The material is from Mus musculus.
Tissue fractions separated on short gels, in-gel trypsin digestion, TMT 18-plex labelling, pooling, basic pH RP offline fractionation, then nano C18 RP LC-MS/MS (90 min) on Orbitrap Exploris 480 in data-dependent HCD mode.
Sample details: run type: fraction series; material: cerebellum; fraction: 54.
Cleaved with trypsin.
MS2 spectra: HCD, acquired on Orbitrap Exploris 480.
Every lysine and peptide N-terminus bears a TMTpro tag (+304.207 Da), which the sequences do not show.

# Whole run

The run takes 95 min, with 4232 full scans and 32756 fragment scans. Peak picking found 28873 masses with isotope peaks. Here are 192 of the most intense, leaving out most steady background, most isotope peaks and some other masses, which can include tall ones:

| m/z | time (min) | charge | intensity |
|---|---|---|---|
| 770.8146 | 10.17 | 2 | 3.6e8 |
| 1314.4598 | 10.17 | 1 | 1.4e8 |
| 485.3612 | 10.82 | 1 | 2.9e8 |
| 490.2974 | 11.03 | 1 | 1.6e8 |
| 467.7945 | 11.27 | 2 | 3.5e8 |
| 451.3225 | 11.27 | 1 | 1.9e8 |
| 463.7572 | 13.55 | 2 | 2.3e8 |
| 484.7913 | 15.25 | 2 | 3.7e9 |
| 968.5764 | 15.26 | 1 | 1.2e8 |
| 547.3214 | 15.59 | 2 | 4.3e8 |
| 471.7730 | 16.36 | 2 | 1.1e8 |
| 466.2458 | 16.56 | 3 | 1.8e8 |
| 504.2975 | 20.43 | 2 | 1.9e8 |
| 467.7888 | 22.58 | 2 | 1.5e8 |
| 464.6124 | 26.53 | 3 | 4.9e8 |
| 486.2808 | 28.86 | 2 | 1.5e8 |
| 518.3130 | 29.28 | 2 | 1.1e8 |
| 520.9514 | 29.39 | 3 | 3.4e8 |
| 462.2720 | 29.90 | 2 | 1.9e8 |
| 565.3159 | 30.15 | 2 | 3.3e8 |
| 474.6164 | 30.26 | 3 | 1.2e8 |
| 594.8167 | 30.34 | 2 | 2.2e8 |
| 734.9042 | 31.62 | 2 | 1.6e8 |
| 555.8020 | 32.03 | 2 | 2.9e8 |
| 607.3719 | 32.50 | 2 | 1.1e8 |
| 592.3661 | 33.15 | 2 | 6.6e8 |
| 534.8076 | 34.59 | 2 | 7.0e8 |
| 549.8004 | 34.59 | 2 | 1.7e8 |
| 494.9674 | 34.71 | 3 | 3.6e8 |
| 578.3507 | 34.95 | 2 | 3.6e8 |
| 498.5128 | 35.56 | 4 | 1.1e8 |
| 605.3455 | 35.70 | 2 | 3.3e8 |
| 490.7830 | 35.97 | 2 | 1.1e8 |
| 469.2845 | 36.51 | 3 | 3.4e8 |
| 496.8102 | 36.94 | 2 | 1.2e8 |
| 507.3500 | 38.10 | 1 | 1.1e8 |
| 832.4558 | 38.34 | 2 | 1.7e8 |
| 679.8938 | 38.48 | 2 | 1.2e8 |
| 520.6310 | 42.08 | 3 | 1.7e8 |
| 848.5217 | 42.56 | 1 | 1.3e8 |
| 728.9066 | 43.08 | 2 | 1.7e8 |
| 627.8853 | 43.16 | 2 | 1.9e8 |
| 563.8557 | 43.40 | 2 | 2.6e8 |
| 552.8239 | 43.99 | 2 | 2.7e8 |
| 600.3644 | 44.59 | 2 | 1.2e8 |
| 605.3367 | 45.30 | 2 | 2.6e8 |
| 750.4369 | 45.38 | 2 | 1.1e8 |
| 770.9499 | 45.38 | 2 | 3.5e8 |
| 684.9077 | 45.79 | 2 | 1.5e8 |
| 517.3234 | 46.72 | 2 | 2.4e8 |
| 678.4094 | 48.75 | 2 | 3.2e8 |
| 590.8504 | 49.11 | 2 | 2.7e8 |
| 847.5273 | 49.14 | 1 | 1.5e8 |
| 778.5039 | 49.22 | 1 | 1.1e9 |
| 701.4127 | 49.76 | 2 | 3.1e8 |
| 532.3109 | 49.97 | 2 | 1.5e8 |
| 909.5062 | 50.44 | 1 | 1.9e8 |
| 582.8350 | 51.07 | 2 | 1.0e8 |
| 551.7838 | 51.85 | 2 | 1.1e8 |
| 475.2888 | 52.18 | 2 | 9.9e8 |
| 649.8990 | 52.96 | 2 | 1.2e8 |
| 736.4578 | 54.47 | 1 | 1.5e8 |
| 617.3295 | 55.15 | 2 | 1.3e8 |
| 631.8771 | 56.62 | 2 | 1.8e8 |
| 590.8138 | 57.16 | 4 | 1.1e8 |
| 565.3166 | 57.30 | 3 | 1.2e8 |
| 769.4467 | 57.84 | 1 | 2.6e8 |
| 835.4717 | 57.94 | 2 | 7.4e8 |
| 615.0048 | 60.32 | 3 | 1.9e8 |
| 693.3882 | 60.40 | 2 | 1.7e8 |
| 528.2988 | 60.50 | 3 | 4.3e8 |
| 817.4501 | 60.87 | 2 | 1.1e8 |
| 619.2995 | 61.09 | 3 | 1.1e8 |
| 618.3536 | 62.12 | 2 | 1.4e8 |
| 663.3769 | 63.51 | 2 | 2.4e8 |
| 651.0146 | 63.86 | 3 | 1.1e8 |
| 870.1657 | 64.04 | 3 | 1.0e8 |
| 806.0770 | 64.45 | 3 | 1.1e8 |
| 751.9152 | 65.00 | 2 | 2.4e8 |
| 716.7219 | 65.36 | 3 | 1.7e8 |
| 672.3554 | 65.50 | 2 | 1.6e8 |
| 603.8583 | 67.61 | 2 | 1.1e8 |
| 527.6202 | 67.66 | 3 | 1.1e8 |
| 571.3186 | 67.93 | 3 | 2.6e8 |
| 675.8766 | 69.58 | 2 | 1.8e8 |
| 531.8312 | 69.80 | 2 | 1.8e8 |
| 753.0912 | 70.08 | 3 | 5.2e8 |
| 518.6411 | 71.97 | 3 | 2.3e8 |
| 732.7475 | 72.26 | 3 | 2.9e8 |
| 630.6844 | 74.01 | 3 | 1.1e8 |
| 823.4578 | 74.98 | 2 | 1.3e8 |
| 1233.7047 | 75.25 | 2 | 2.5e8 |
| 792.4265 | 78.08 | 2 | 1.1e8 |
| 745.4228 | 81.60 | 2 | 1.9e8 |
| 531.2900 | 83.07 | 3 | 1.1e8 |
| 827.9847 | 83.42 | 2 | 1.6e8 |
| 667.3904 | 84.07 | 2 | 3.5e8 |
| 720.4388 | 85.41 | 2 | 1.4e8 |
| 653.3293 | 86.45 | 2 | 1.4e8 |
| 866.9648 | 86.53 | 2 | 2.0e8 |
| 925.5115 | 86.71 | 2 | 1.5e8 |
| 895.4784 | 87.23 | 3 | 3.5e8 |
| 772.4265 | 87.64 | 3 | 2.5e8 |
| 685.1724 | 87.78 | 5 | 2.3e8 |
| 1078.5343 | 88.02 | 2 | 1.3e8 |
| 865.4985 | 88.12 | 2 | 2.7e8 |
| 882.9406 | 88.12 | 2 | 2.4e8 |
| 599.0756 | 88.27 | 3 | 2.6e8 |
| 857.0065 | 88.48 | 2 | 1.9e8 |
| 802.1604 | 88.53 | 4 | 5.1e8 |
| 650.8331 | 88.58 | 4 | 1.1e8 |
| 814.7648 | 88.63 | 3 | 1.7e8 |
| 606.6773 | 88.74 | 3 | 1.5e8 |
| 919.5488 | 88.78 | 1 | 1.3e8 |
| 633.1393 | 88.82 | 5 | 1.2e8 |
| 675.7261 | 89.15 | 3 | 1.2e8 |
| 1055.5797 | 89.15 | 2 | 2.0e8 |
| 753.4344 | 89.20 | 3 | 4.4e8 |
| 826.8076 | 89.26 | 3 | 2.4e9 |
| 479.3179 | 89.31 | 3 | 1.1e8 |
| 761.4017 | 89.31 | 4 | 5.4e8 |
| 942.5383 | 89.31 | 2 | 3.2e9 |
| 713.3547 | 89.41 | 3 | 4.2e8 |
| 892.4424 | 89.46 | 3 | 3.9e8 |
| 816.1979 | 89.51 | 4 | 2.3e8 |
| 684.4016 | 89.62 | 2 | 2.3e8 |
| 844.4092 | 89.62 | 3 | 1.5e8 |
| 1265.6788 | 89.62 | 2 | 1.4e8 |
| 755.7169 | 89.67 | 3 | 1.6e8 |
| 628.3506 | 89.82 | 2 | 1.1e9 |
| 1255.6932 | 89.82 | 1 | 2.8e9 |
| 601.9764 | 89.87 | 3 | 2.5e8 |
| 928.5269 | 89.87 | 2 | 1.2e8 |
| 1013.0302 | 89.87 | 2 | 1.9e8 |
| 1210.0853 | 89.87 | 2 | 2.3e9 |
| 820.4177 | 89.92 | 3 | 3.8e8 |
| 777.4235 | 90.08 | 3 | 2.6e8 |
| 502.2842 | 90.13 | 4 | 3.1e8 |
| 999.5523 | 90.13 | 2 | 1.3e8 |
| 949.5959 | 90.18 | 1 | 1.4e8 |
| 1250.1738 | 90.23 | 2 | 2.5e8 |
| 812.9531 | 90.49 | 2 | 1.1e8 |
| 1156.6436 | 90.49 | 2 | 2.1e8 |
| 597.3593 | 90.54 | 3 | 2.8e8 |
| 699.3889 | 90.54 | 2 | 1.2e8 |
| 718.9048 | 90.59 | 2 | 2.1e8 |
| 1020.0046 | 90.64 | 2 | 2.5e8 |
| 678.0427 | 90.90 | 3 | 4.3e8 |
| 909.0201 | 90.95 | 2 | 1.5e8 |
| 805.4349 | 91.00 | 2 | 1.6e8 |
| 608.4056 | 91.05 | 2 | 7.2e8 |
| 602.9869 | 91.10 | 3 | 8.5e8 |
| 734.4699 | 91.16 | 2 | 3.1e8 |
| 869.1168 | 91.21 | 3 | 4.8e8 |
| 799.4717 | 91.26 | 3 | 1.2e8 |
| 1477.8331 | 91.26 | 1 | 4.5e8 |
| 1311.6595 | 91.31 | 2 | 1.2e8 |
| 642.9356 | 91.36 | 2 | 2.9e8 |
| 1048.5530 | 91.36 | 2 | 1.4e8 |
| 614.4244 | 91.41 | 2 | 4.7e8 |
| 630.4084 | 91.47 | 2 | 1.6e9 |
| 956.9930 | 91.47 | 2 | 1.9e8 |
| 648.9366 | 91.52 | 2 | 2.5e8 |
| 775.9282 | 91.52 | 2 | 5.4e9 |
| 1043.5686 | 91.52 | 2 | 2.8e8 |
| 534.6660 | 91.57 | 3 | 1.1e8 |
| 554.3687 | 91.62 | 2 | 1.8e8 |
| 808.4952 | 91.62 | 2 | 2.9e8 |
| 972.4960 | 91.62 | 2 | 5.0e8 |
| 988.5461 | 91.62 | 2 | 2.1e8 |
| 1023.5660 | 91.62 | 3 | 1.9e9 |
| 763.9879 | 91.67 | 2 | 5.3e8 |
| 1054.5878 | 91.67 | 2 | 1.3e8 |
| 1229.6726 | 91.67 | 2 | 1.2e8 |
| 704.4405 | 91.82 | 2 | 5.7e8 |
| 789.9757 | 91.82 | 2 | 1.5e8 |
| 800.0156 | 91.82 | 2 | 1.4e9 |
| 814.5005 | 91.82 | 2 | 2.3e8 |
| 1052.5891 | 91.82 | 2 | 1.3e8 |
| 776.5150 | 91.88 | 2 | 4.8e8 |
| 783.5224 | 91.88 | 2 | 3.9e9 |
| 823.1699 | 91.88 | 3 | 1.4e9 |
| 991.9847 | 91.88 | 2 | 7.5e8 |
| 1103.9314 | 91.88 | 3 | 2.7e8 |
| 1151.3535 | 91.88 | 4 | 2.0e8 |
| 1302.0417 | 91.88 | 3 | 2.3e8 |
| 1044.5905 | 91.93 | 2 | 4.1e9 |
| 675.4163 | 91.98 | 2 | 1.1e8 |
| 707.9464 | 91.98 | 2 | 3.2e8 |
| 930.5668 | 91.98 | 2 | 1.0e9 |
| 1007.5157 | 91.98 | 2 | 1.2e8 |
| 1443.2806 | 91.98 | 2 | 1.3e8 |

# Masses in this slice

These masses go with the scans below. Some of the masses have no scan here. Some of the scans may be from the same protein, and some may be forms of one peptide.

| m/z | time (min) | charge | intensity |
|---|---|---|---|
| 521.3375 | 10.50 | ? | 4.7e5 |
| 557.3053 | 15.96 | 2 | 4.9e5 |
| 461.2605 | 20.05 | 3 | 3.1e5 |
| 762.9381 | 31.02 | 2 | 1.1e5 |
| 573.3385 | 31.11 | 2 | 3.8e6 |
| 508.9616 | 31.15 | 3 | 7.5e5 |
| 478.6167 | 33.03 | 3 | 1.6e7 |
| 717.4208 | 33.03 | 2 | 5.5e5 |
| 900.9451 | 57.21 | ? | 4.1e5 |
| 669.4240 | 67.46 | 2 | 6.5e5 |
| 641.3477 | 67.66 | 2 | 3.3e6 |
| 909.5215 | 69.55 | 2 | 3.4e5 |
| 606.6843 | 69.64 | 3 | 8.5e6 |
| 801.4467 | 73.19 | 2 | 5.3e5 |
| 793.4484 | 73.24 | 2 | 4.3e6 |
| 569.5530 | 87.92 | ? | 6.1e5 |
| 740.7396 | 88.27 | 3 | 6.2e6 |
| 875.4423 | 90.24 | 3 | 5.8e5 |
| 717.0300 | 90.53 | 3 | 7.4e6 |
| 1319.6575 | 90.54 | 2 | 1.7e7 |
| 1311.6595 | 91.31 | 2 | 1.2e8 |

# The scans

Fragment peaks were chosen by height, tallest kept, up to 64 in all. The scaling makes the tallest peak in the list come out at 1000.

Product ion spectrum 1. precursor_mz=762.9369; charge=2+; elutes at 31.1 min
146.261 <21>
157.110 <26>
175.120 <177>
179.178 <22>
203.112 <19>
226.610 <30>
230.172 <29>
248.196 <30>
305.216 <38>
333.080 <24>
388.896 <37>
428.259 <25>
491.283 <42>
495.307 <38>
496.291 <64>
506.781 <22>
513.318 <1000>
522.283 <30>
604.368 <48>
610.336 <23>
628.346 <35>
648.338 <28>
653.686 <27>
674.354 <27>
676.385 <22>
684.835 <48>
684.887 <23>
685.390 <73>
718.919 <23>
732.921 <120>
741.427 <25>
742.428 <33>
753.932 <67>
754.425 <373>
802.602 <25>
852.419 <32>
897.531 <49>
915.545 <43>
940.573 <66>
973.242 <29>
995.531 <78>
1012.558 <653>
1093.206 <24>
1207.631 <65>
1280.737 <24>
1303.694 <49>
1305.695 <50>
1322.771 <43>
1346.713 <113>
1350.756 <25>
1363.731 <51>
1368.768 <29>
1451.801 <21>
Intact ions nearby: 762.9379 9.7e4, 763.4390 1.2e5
Assignment: GELHRDPLGAR, probability 98%
Peak labels:
| m/z | ion |
|---|---|
| 157.11 | y1-H2O |
| 175.12 | y1 |
| 305.22 | intact tag |
| 491.28 | b2 |
| 496.29 | y5-NH3 |
| 506.78 | b6++ |
| 513.32 | y5 |
| 522.28 | int. LHRD |
| 604.37 | b3 |
| 610.34 | y6-H2O |
| 628.35 | y6 |
| 741.43 | b4 |
| 753.93 | precursor-H2O++ |
| 754.43 | precursor-NH3++ |
| 897.53 | b5 |
| 995.53 | b6-NH3 |
| 1012.56 | b6 |
| 1350.76 | b10 |

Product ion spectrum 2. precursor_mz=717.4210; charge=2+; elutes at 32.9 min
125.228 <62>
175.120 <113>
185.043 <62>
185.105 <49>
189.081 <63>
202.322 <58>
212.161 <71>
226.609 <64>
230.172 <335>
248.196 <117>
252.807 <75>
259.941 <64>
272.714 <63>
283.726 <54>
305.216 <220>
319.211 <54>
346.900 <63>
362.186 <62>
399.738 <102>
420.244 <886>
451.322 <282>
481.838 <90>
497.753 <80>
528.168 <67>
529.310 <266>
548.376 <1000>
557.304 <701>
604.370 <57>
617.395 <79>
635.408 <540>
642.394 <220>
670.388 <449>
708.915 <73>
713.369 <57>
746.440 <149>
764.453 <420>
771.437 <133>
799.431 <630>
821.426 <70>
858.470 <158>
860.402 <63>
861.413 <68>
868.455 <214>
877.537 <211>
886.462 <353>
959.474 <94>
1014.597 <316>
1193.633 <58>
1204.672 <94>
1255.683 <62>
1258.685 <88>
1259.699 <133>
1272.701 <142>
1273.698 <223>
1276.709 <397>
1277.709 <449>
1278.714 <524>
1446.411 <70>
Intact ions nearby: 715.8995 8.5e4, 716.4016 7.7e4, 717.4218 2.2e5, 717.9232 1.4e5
Assignment: DHIESPK, probability 99%
Peak labels:
| m/z | ion |
|---|---|
| 305.22 | intact tag |
| 420.24 | b1 |
| 451.32 | y1 |
| 529.31 | a2 |
| 548.38 | y2 |
| 557.30 | b2 |
| 617.40 | y3-H2O |
| 635.41 | y3 |
| 642.39 | a3 |
| 670.39 | b3 |
| 746.44 | y4-H2O |
| 764.45 | y4 |
| 771.44 | a4 |
| 799.43 | b4 |
| 858.47 | a5 |
| 868.46 | b5-H2O |
| 877.54 | y5 |
| 886.46 | b5 |
| 1014.60 | y6 |

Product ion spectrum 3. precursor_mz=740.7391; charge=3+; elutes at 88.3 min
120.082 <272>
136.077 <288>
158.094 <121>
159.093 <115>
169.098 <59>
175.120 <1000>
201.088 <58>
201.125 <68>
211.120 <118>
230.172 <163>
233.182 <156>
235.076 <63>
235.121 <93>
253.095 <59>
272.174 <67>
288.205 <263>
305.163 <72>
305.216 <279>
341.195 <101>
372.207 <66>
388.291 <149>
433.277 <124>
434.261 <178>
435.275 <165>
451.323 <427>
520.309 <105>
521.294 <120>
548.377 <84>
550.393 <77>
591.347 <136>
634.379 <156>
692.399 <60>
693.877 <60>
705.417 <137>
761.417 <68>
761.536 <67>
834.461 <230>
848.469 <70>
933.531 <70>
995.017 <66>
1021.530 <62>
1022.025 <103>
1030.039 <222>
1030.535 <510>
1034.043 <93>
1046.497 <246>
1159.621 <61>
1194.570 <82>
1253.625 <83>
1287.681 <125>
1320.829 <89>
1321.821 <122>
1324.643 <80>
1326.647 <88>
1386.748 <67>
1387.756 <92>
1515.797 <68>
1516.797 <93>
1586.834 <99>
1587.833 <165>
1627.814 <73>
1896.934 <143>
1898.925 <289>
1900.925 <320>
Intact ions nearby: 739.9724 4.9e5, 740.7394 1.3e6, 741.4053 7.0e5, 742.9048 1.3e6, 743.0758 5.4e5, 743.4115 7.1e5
Assignment: ESIAEVQEMEKYR, probability 99%
Peak labels:
| m/z | ion |
|---|---|
| 136.08 | immonium Y |
| 158.09 | y1-NH3 |
| 175.12 | y1 |
| 305.22 | intact tag |
| 434.26 | b1 |
| 521.29 | b2 |
| 634.38 | b3 |
| 693.88 | y8++ |
| 705.42 | b4 |
| 834.46 | b5 |
| 933.53 | b6 |
| 1159.62 | y6 |
| 1287.68 | y7 |
| 1386.75 | y8 |
| 1387.76 | y8 M+1 |
| 1515.80 | y9 |
| 1516.80 | y9 M+1 |
| 1586.83 | y10 |
| 1587.83 | y10 M+1 |

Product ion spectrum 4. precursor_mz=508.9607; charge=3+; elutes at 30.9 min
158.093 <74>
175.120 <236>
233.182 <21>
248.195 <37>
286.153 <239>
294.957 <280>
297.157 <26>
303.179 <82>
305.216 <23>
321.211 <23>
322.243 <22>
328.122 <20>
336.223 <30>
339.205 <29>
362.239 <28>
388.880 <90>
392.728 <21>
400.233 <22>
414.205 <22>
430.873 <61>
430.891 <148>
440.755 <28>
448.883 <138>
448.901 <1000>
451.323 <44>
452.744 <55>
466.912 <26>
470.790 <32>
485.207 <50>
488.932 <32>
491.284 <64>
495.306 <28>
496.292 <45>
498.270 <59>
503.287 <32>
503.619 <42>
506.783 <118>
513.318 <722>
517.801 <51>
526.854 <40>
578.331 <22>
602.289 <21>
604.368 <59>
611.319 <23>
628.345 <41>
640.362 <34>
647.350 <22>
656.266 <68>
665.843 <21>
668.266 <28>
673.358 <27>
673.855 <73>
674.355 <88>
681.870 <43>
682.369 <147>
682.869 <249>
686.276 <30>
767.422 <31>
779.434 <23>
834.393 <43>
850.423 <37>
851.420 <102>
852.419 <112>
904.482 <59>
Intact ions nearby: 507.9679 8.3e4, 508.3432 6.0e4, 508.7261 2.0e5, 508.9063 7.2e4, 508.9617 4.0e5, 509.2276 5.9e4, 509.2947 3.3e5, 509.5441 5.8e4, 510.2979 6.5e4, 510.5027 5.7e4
The same neutral mass as scan 1, at another charge and at about the same time. Shared peaks include that scan's b2, b3, b6++, y1, y5 and y6.
Assignment: GELHRDPLGAR, probability 99%
Peak labels:
| m/z | ion |
|---|---|
| 158.09 | y1-NH3 |
| 175.12 | y1 |
| 286.15 | y3-NH3 |
| 303.18 | y3 |
| 305.22 | intact tag |
| 339.21 | int. PLGA |
| 362.24 | b1 |
| 392.73 | y7++ |
| 440.76 | b5-NH3++ |
| 452.74 | y8-NH3++ |
| 491.28 | b2 |
| 496.29 | y5-NH3 |
| 498.27 | b6-NH3++ |
| 503.29 | precursor-NH3+++ |
| 503.62 | precursor-NH3+++ M+1 |
| 506.78 | b6++ |
| 513.32 | y5 |
| 517.80 | y9++ |
| 604.37 | b3 |
| 611.32 | y6-NH3 |
| 628.35 | y6 |
| 640.36 | b9++ |
| 767.42 | y7-NH3 |
| 904.48 | y8-NH3 |

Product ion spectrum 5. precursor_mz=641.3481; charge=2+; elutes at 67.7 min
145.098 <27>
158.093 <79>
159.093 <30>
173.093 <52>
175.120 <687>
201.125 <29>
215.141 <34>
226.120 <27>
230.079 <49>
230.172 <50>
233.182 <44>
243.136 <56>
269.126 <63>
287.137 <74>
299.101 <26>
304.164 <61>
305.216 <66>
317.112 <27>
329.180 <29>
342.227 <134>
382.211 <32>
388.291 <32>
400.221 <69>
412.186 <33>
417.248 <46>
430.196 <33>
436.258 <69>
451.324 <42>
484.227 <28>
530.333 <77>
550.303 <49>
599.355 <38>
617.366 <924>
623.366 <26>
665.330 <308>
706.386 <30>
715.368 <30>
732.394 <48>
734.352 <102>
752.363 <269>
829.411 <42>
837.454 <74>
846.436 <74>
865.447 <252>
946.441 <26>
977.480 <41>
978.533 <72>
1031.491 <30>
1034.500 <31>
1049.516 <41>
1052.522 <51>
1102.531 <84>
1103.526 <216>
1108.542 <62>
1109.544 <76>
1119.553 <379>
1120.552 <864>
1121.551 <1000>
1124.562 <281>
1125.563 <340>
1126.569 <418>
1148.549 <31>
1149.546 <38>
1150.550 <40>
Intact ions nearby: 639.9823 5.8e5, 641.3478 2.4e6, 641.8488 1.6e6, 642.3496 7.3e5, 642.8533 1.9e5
Assignment: MNDSLLER, probability 99%
Peak labels:
| m/z | ion |
|---|---|
| 158.09 | y1-NH3 |
| 175.12 | y1 |
| 287.14 | y2-NH3 |
| 299.10 | int. NDS-H2O |
| 304.16 | y2 |
| 305.22 | intact tag |
| 317.11 | int. NDS |
| 400.22 | y3-NH3 |
| 417.25 | y3 |
| 430.20 | int. NDSL |
| 436.26 | b1 |
| 530.33 | y4 |
| 550.30 | b2 |
| 599.36 | y5-H2O |
| 617.37 | y5 |
| 665.33 | b3 |
| 715.37 | y6-NH3 |
| 732.39 | y6 |
| 734.35 | b4-H2O |
| 752.36 | b4 |
| 829.41 | y7-NH3 |
| 837.45 | a5 |
| 846.44 | y7 |
| 865.45 | b5 |
| 978.53 | b6 |

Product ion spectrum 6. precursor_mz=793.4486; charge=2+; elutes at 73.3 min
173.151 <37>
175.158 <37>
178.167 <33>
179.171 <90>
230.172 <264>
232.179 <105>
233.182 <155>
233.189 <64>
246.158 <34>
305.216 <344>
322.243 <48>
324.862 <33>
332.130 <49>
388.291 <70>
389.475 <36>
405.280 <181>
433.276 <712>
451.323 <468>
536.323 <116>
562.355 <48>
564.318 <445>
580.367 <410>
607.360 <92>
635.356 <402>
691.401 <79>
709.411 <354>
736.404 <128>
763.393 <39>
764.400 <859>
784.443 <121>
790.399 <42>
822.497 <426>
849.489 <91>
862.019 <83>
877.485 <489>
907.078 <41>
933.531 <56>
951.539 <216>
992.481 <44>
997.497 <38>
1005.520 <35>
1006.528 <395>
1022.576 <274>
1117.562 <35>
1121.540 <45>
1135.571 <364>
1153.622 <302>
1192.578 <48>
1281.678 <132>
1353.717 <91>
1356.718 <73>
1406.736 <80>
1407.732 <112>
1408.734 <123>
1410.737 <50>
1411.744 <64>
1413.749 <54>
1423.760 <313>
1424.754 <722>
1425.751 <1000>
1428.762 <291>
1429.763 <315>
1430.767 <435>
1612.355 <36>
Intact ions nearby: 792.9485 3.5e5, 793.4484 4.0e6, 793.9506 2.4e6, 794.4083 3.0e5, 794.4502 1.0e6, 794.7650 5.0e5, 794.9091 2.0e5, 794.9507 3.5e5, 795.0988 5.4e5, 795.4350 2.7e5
Assignment: QMAELEEK, probability 99%
Peak labels:
| m/z | ion |
|---|---|
| 305.22 | intact tag |
| 332.13 | int. MAE |
| 405.28 | a1 |
| 433.28 | b1 |
| 451.32 | y1 |
| 536.32 | a2 |
| 562.36 | y2-H2O |
| 564.32 | b2 |
| 580.37 | y2 |
| 607.36 | a3 |
| 635.36 | b3 |
| 691.40 | y3-H2O |
| 709.41 | y3 |
| 736.40 | a4 |
| 764.40 | b4 |
| 784.44 | precursor-H2O++ |
| 822.50 | y4 |
| 849.49 | a5 |
| 877.49 | b5 |
| 933.53 | y5-H2O |
| 951.54 | y5 |
| 1006.53 | b6 |
| 1022.58 | y6 |
| 1117.56 | b7-H2O |
| 1135.57 | b7 |
| 1153.62 | y7 |

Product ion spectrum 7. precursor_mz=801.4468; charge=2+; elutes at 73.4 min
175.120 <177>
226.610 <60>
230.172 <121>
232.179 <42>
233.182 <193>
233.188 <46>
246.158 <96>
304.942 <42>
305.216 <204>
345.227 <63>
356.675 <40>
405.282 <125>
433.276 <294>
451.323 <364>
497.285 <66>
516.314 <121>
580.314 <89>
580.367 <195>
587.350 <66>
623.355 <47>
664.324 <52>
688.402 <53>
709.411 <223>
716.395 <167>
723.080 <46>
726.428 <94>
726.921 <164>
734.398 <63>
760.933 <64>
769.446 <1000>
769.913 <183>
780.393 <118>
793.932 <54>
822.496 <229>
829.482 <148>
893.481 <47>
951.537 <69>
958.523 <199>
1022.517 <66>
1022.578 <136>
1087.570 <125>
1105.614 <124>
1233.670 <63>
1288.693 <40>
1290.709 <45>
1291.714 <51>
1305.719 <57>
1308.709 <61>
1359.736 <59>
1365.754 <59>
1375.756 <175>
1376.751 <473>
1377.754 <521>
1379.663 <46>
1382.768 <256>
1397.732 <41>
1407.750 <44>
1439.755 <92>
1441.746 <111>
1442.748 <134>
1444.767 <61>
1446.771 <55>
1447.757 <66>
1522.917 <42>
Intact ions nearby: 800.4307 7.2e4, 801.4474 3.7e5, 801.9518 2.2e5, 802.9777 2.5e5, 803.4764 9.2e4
Compared with scan 6, the neutral mass is about 16.00 Da heavier. Shared peaks include that scan's b1, y1, y2, y3, y4, y5 and y6. Shifted by that mass: scan 6's b2 to 580.31, b4 to 780.39, b5 to 893.48, b6 to 1022.52.
Assignment: QM(ox)AELEEK, probability 99%
Peak labels:
| m/z | ion |
|---|---|
| 305.22 | intact tag |
| 405.28 | a1 |
| 433.28 | b1 |
| 451.32 | y1 |
| 516.31 | b2-CH4SO |
| 580.31 | b2 |
| 580.37 | y2 |
| 587.35 | b3-CH4SO |
| 623.36 | a3 |
| 709.41 | y3 |
| 716.40 | b4-CH4SO |
| 769.45 | precursor-CH4SO++ |
| 780.39 | b4 |
| 822.50 | y4 |
| 829.48 | b5-CH4SO |
| 893.48 | b5 |
| 951.54 | y5 |
| 958.52 | b6-CH4SO |
| 1022.52 | b6 |
| 1022.58 | y6 |
| 1087.57 | b7-CH4SO |
| 1105.61 | y7-CH4SO |

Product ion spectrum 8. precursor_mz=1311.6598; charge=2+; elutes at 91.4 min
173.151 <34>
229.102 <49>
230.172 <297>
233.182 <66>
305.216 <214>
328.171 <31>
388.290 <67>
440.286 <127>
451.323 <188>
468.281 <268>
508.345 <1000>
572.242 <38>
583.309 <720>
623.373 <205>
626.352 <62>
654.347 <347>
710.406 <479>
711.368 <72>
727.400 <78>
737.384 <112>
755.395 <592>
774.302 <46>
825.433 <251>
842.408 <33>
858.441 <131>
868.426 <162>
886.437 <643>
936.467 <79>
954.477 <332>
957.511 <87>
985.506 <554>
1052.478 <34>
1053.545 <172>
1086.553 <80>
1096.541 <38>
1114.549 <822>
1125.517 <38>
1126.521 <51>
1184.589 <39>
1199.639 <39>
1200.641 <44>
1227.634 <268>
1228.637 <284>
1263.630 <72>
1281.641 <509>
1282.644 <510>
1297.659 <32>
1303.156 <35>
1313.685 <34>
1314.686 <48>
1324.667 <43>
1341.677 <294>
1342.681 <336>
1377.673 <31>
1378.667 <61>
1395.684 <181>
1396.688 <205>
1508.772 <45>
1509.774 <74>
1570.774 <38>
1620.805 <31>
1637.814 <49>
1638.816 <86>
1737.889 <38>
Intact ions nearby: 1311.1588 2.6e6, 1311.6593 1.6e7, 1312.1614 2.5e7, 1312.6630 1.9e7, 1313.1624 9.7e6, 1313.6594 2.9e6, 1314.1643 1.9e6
Assignment: YDATMVEINPMVEDSDGK, probability 99%
Peak labels:
| m/z | ion |
|---|---|
| 229.10 | int. PM |
| 305.22 | intact tag |
| 328.17 | int. PMV |
| 440.29 | a1 |
| 451.32 | y1 |
| 468.28 | b1 |
| 508.35 | y2 |
| 572.24 | int. PMVED |
| 583.31 | b2 |
| 623.37 | y3 |
| 626.35 | a3 |
| 654.35 | b3 |
| 710.41 | y4 |
| 727.40 | a4 |
| 737.38 | b4-H2O |
| 755.40 | b4 |
| 825.43 | y5 |
| 858.44 | a5 |
| 868.43 | b5-H2O |
| 886.44 | b5 |
| 936.47 | y6-H2O |
| 954.48 | y6 |
| 957.51 | a6 |
| 985.51 | b6 |
| 1053.55 | y7 |
| 1086.55 | a7 |
| 1096.54 | b7-H2O |
| 1114.55 | b7 |
| 1184.59 | y8 |
| 1199.64 | a8 |
| 1200.64 | a8 M+1 |
| 1227.63 | b8 |
| 1228.64 | b8 M+1 |
| 1263.63 | y9-H2O |
| 1281.64 | y9 |
| 1282.64 | y9 M+1 |
| 1303.16 | precursor-NH3++ |
| 1313.69 | a9 |
| 1314.69 | a9 M+1 |
| 1341.68 | b9 |
| 1342.68 | b9 M+1 |
| 1377.67 | y10-H2O |
| 1378.67 | y10-NH3 |
| 1395.68 | y10 |
| 1396.69 | y10 M+1 |
| 1508.77 | y11 |
| 1509.77 | y11 M+1 |
| 1637.81 | y12 |
| 1638.82 | y12 M+1 |

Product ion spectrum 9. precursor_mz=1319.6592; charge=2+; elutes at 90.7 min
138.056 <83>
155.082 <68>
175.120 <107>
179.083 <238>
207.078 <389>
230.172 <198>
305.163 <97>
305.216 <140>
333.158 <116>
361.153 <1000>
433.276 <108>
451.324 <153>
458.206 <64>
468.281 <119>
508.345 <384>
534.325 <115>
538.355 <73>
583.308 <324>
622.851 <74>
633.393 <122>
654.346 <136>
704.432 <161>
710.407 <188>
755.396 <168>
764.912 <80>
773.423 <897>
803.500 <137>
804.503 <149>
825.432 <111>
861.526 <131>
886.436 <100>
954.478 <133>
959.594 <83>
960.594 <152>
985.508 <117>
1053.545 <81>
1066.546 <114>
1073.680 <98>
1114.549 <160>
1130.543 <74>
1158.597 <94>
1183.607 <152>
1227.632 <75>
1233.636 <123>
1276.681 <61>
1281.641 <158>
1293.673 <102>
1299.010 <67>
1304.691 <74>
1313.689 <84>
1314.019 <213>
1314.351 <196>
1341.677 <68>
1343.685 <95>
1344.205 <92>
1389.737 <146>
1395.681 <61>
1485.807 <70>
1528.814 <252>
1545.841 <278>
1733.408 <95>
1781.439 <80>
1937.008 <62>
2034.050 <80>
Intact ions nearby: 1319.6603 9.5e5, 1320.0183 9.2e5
Relative to scan 8, the neutral mass is about 16.00 Da heavier. Shared peaks include scan 8's b8, b9, y1, y2, y4, y5, y6 and y7.
Assignment: YDATMVEINPM(ox)VEDSDGK, probability 99%
Peak labels:
| m/z | ion |
|---|---|
| 305.22 | intact tag |
| 451.32 | y1 |
| 458.21 | int. NPM(ox)V |
| 468.28 | b1 |
| 508.35 | y2 |
| 583.31 | b2 |
| 654.35 | b3 |
| 710.41 | y4 |
| 755.40 | b4 |
| 825.43 | y5 |
| 886.44 | b5 |
| 954.48 | y6 |
| 985.51 | b6 |
| 1053.55 | y7 |
| 1114.55 | b7 |
| 1227.63 | b8 |
| 1233.64 | y9-CH4SO |
| 1313.69 | a9 |
| 1341.68 | b9 |

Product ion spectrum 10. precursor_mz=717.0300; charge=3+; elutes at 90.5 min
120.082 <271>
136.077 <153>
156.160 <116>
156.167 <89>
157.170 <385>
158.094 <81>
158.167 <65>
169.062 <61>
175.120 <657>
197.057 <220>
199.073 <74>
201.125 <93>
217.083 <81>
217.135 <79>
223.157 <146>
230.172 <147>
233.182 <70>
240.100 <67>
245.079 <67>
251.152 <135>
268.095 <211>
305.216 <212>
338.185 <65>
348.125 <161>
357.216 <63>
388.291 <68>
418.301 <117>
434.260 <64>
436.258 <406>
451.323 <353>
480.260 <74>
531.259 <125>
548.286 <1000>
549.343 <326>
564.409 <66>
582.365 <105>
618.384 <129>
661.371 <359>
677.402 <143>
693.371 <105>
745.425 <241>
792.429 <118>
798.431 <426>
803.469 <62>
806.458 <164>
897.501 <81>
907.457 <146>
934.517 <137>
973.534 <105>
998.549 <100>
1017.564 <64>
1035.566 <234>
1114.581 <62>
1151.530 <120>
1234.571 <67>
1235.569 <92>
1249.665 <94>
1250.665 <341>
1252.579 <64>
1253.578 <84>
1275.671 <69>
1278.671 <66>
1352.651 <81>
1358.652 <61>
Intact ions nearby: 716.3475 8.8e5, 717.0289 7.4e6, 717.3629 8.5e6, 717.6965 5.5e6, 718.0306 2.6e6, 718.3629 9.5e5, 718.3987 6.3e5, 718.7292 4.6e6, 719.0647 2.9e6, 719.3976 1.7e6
Assignment: MLQDDEDTVHLPFER, probability 99%
Peak labels:
| m/z | ion |
|---|---|
| 120.08 | immonium F |
| 158.09 | y1-NH3 |
| 175.12 | y1 |
| 199.07 | int. DT-H2O |
| 201.13 | int. TV |
| 217.08 | int. DT |
| 223.16 | int. HL-CO |
| 245.08 | int. DE |
| 251.15 | int. HL |
| 305.22 | intact tag |
| 338.19 | int. TVH |
| 436.26 | b1 |
| 531.26 | y4-NH3 |
| 548.29 | y4 |
| 549.34 | b2 |
| 661.37 | y5 |
| 677.40 | b3 |
| 792.43 | b4 |
| 798.43 | y6 |
| 897.50 | y7 |
| 907.46 | b5 |
| 998.55 | y8 |
| 1151.53 | b7 |
| 1234.57 | b8-H2O |
| 1235.57 | b8-H2O M+1 |
| 1252.58 | b8 |
| 1253.58 | b8 M+1 |

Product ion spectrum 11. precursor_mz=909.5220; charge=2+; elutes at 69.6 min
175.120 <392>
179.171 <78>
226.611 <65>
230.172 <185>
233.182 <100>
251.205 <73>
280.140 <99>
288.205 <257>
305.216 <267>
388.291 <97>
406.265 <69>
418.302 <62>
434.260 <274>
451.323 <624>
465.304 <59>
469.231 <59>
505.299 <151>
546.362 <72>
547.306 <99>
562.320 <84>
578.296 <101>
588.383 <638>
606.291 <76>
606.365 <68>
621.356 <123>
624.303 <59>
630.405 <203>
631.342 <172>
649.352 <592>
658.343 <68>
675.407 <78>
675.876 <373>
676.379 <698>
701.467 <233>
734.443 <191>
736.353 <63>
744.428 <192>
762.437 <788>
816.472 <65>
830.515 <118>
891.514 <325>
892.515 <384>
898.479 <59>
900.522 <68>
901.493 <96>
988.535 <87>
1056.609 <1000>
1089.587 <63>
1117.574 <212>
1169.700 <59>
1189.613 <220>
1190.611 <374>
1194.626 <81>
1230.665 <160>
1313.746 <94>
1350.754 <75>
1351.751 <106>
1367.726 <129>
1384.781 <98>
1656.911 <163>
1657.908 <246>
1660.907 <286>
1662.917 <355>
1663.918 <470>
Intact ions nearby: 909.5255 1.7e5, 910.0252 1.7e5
Assignment: EAGSIPEELHK, probability 99%
Peak labels:
| m/z | ion |
|---|---|
| 305.22 | intact tag |
| 406.27 | a1 |
| 434.26 | b1 |
| 451.32 | y1 |
| 469.23 | int. IPEE |
| 505.30 | b2 |
| 562.32 | b3 |
| 588.38 | y2 |
| 606.29 | int. PEELH |
| 621.36 | a4 |
| 631.34 | b4-H2O |
| 649.35 | b4 |
| 701.47 | y3 |
| 734.44 | a5 |
| 744.43 | b5-H2O |
| 762.44 | b5 |
| 830.52 | y4 |
| 900.52 | precursor-H2O++ |
| 988.54 | b7 |
| 1056.61 | y6 |
| 1089.59 | a8 |
| 1117.57 | b8 |
| 1169.70 | y7 |
| 1230.67 | b9 |
| 1313.75 | y9 |
| 1367.73 | b10 |
| 1384.78 | y10 |

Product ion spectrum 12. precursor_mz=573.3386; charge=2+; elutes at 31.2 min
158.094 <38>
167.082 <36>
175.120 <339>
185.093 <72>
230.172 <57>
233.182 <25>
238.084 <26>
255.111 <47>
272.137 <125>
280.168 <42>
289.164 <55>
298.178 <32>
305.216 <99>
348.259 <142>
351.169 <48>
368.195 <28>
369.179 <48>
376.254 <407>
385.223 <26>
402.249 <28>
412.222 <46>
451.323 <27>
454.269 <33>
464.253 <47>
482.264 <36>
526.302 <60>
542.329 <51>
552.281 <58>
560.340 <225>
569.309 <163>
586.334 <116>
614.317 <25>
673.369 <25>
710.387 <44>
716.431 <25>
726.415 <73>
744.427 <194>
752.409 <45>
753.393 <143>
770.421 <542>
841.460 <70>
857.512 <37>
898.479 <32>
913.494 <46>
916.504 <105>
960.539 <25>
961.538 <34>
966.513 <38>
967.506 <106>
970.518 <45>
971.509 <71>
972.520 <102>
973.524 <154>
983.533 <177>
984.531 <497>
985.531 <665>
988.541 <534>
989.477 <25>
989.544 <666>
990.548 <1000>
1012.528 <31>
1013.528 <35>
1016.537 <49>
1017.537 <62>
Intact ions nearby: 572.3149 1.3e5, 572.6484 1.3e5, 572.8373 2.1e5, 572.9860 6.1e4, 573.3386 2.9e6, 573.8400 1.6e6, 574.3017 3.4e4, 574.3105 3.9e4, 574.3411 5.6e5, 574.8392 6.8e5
Assignment: APSPSINR, probability 99%
Peak labels:
| m/z | ion |
|---|---|
| 158.09 | y1-NH3 |
| 175.12 | y1 |
| 272.14 | y2-NH3 |
| 280.17 | int. PSI-H2O |
| 289.16 | y2 |
| 298.18 | int. PSI |
| 305.22 | intact tag |
| 348.26 | a1 |
| 369.18 | int. PSPS |
| 376.25 | b1 |
| 385.22 | y3-NH3 |
| 402.25 | y3 |
| 412.22 | int. PSIN |
| 482.26 | int. PSPSI |
| 542.33 | b3-H2O |
| 560.34 | b3 |
| 569.31 | y5-NH3 |
| 586.33 | y5 |
| 673.37 | y6 |
| 716.43 | a5 |
| 726.42 | b5-H2O |
| 744.43 | b5 |
| 752.41 | y7-H2O |
| 753.39 | y7-NH3 |
| 770.42 | y7 |
| 857.51 | b6 |

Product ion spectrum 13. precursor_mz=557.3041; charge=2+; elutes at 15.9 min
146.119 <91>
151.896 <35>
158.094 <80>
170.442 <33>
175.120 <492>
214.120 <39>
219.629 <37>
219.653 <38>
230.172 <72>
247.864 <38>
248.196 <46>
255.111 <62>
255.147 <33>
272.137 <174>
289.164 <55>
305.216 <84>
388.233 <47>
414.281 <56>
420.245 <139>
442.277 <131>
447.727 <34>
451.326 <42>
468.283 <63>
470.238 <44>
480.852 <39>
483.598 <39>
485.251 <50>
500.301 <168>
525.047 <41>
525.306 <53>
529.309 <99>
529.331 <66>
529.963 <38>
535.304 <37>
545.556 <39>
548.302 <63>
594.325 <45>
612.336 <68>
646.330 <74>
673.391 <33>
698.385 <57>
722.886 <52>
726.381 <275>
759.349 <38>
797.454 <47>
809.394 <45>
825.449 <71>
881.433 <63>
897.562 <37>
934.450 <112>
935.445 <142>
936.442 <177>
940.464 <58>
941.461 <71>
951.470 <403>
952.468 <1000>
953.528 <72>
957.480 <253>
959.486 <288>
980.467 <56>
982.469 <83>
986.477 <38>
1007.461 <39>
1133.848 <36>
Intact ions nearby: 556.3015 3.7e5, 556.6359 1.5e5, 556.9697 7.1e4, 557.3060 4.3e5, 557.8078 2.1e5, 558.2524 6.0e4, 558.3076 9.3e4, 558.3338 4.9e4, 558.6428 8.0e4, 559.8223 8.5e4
Assignment: YGSNVNR, probability 99%
Peak labels:
| m/z | ion |
|---|---|
| 158.09 | y1-NH3 |
| 175.12 | y1 |
| 272.14 | y2-NH3 |
| 289.16 | y2 |
| 305.22 | intact tag |
| 388.23 | y3 |
| 468.28 | b1 |
| 485.25 | y4-NH3 |
| 525.31 | b2 |
| 548.30 | precursor-H2O++ |
| 594.33 | b3-H2O |
| 612.34 | b3 |
| 646.33 | y6 |
| 698.39 | a4 |
| 726.38 | b4 |
| 797.45 | a5 |
| 825.45 | b5 |

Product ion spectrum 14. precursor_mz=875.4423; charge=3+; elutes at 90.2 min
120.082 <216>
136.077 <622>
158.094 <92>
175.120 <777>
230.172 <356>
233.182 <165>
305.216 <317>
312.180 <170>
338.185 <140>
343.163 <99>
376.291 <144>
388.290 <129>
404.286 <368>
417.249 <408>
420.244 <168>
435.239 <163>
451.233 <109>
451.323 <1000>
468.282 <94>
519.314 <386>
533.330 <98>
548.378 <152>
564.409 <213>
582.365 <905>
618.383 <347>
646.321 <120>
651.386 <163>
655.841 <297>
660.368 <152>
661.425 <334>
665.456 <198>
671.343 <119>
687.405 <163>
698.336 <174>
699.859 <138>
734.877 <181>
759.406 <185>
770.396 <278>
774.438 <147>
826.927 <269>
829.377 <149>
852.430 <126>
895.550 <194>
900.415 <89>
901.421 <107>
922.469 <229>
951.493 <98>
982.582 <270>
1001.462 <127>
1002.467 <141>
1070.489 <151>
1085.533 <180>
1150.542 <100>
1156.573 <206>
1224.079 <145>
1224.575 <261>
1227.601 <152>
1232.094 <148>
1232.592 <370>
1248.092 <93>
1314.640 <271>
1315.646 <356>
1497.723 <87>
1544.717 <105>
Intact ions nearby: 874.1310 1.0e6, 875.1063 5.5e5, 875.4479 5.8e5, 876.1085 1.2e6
Assignment: SREYQLNDSAAYYLNDLER, probability 99%
Peak labels:
| m/z | ion |
|---|---|
| 136.08 | immonium Y |
| 158.09 | y1-NH3 |
| 175.12 | y1 |
| 305.22 | intact tag |
| 343.16 | int. LND |
| 417.25 | y3 |
| 646.32 | y5 |
| 655.84 | b8++ |
| 660.37 | b3-NH3 |
| 734.88 | b10++ |
| 759.41 | y6 |
| 770.40 | b11++ |
| 922.47 | y7 |
| 951.49 | b5-NH3 |
| 1085.53 | y8 |
| 1156.57 | y9 |
| 1227.60 | y10 |
| 1314.64 | y11 |
| 1315.65 | y11 M+1 |

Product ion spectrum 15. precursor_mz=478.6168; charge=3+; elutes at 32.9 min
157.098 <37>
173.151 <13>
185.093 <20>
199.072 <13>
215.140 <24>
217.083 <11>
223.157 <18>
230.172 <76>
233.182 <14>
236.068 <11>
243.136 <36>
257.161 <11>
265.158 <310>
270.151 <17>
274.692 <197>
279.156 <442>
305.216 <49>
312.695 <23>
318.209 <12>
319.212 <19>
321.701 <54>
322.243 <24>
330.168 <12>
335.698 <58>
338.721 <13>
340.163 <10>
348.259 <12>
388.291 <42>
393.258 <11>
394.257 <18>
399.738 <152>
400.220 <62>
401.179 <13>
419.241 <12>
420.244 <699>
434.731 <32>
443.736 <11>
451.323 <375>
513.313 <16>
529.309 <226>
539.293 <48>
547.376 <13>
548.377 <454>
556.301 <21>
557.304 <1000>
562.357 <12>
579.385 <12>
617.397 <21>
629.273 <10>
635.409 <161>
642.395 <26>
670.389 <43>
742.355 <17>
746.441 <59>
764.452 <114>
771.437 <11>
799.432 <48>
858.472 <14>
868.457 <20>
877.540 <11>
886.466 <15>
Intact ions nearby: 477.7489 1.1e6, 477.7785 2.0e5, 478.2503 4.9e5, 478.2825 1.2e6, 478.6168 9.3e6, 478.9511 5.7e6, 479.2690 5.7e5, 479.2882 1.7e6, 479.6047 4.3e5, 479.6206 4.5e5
Same neutral mass as scan 2, at another charge and at about the same time. The peaks in common include that scan's b3, b4, b5, y1, y2, y3, y4 and y5.
Assignment: DHIESPK, probability 99%
Peak labels:
| m/z | ion |
|---|---|
| 157.10 | int. SP-CO |
| 185.09 | int. SP |
| 199.07 | int. ES-H2O |
| 215.14 | int. IE-CO |
| 217.08 | int. ES |
| 243.14 | int. IE |
| 270.15 | b2-H2O++ |
| 274.69 | y2++ |
| 279.16 | b2++ |
| 305.22 | intact tag |
| 318.21 | y3++ |
| 330.17 | int. IES |
| 335.70 | b3++ |
| 400.22 | b4++ |
| 420.24 | b1 |
| 434.73 | b5-H2O++ |
| 443.74 | b5++ |
| 451.32 | y1 |
| 529.31 | a2 |
| 539.29 | b2-H2O |
| 548.38 | y2 |
| 557.30 | b2 |
| 617.40 | y3-H2O |
| 635.41 | y3 |
| 642.40 | a3 |
| 670.39 | b3 |
| 746.44 | y4-H2O |
| 764.45 | y4 |
| 771.44 | a4 |
| 799.43 | b4 |
| 858.47 | a5 |
| 868.46 | b5-H2O |
| 877.54 | y5 |
| 886.47 | b5 |

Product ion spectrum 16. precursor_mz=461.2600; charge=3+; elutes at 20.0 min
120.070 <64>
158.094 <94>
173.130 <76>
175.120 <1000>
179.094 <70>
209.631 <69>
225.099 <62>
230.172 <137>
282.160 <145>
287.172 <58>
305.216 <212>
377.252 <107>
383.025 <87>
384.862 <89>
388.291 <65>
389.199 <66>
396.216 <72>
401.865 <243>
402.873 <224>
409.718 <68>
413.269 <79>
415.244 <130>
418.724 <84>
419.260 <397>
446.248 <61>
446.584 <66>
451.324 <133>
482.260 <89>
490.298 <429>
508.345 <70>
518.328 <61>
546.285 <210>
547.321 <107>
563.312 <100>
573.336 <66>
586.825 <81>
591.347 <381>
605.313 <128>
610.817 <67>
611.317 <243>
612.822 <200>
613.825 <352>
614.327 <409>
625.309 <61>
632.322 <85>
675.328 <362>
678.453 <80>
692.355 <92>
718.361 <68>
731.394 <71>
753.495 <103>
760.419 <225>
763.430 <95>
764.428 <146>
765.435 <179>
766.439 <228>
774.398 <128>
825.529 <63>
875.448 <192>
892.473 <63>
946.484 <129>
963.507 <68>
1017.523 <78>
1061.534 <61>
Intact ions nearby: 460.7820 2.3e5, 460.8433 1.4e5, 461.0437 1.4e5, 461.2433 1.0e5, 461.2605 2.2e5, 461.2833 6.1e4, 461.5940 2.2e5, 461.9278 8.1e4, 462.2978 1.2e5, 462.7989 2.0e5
Assignment: NATVEMTRR, probability 99%
Peak labels:
| m/z | ion |
|---|---|
| 158.09 | y1-NH3 |
| 175.12 | y1 |
| 282.16 | y4++ |
| 305.22 | intact tag |
| 389.20 | int. MTR |
| 396.22 | y6++ |
| 415.24 | y3-NH3 |
| 419.26 | b1 |
| 482.26 | y8++ |
| 490.30 | b2 |
| 546.29 | y4-NH3 |
| 563.31 | y4 |
| 573.34 | b3-H2O |
| 591.35 | b3 |
| 675.33 | y5-NH3 |
| 692.36 | y5 |
| 774.40 | y6-NH3 |
| 875.45 | y7-NH3 |
| 892.47 | y7 |
| 946.48 | y8-NH3 |
| 963.51 | y8 |

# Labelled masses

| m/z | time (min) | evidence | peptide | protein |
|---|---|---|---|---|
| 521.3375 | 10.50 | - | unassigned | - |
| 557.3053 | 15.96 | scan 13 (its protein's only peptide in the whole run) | YGSNVNR | Ppp1r9a (rests on one peptide) |
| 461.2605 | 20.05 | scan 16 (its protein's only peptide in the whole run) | NATVEMTRR | Smad2 (rests on one peptide) |
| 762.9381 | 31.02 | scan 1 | GELHRDPLGAR | Iqsec2 |
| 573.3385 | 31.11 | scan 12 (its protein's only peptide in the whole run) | APSPSINR | Rabgef1 (rests on one peptide) |
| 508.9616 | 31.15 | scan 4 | GELHRDPLGAR | Iqsec2 |
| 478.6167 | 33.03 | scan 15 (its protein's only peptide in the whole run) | DHIESPK | Camsap2 (rests on one peptide) |
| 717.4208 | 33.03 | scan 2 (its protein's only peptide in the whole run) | DHIESPK | Camsap2 (rests on one peptide) |
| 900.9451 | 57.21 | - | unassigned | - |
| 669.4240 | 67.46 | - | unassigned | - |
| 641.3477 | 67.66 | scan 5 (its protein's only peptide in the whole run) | MNDSLLER | Tmem63a (rests on one peptide) |
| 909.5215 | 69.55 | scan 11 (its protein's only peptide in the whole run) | EAGSIPEELHK | Fto (rests on one peptide) |
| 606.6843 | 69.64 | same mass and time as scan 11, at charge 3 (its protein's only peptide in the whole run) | EAGSIPEELHK | Fto (rests on one peptide) |
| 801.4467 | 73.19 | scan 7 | QM(ox)AELEEK | Unc13c |
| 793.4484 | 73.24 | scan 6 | QMAELEEK | Unc13c |
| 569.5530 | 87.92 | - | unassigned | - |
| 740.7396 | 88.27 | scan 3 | ESIAEVQEMEKYR | Iqsec2 |
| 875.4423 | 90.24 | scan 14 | SREYQLNDSAAYYLNDLER | Gnai2 |
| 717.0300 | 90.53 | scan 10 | MLQDDEDTVHLPFER | Slc4a7 |
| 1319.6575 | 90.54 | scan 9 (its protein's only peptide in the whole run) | YDATMVEINPM(ox)VEDSDGK | Sucla2 (rests on one peptide) |
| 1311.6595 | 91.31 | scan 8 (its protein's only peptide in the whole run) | YDATMVEINPMVEDSDGK | Sucla2 (rests on one peptide) |

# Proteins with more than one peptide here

- Scans 1, 3 and 4: 2 peptides of IQ motif and SEC7 domain-containing protein 2 (Iqsec2, Q5DU25). These scans cover residues 70-80 and 1068-1080 of its 1478 residues.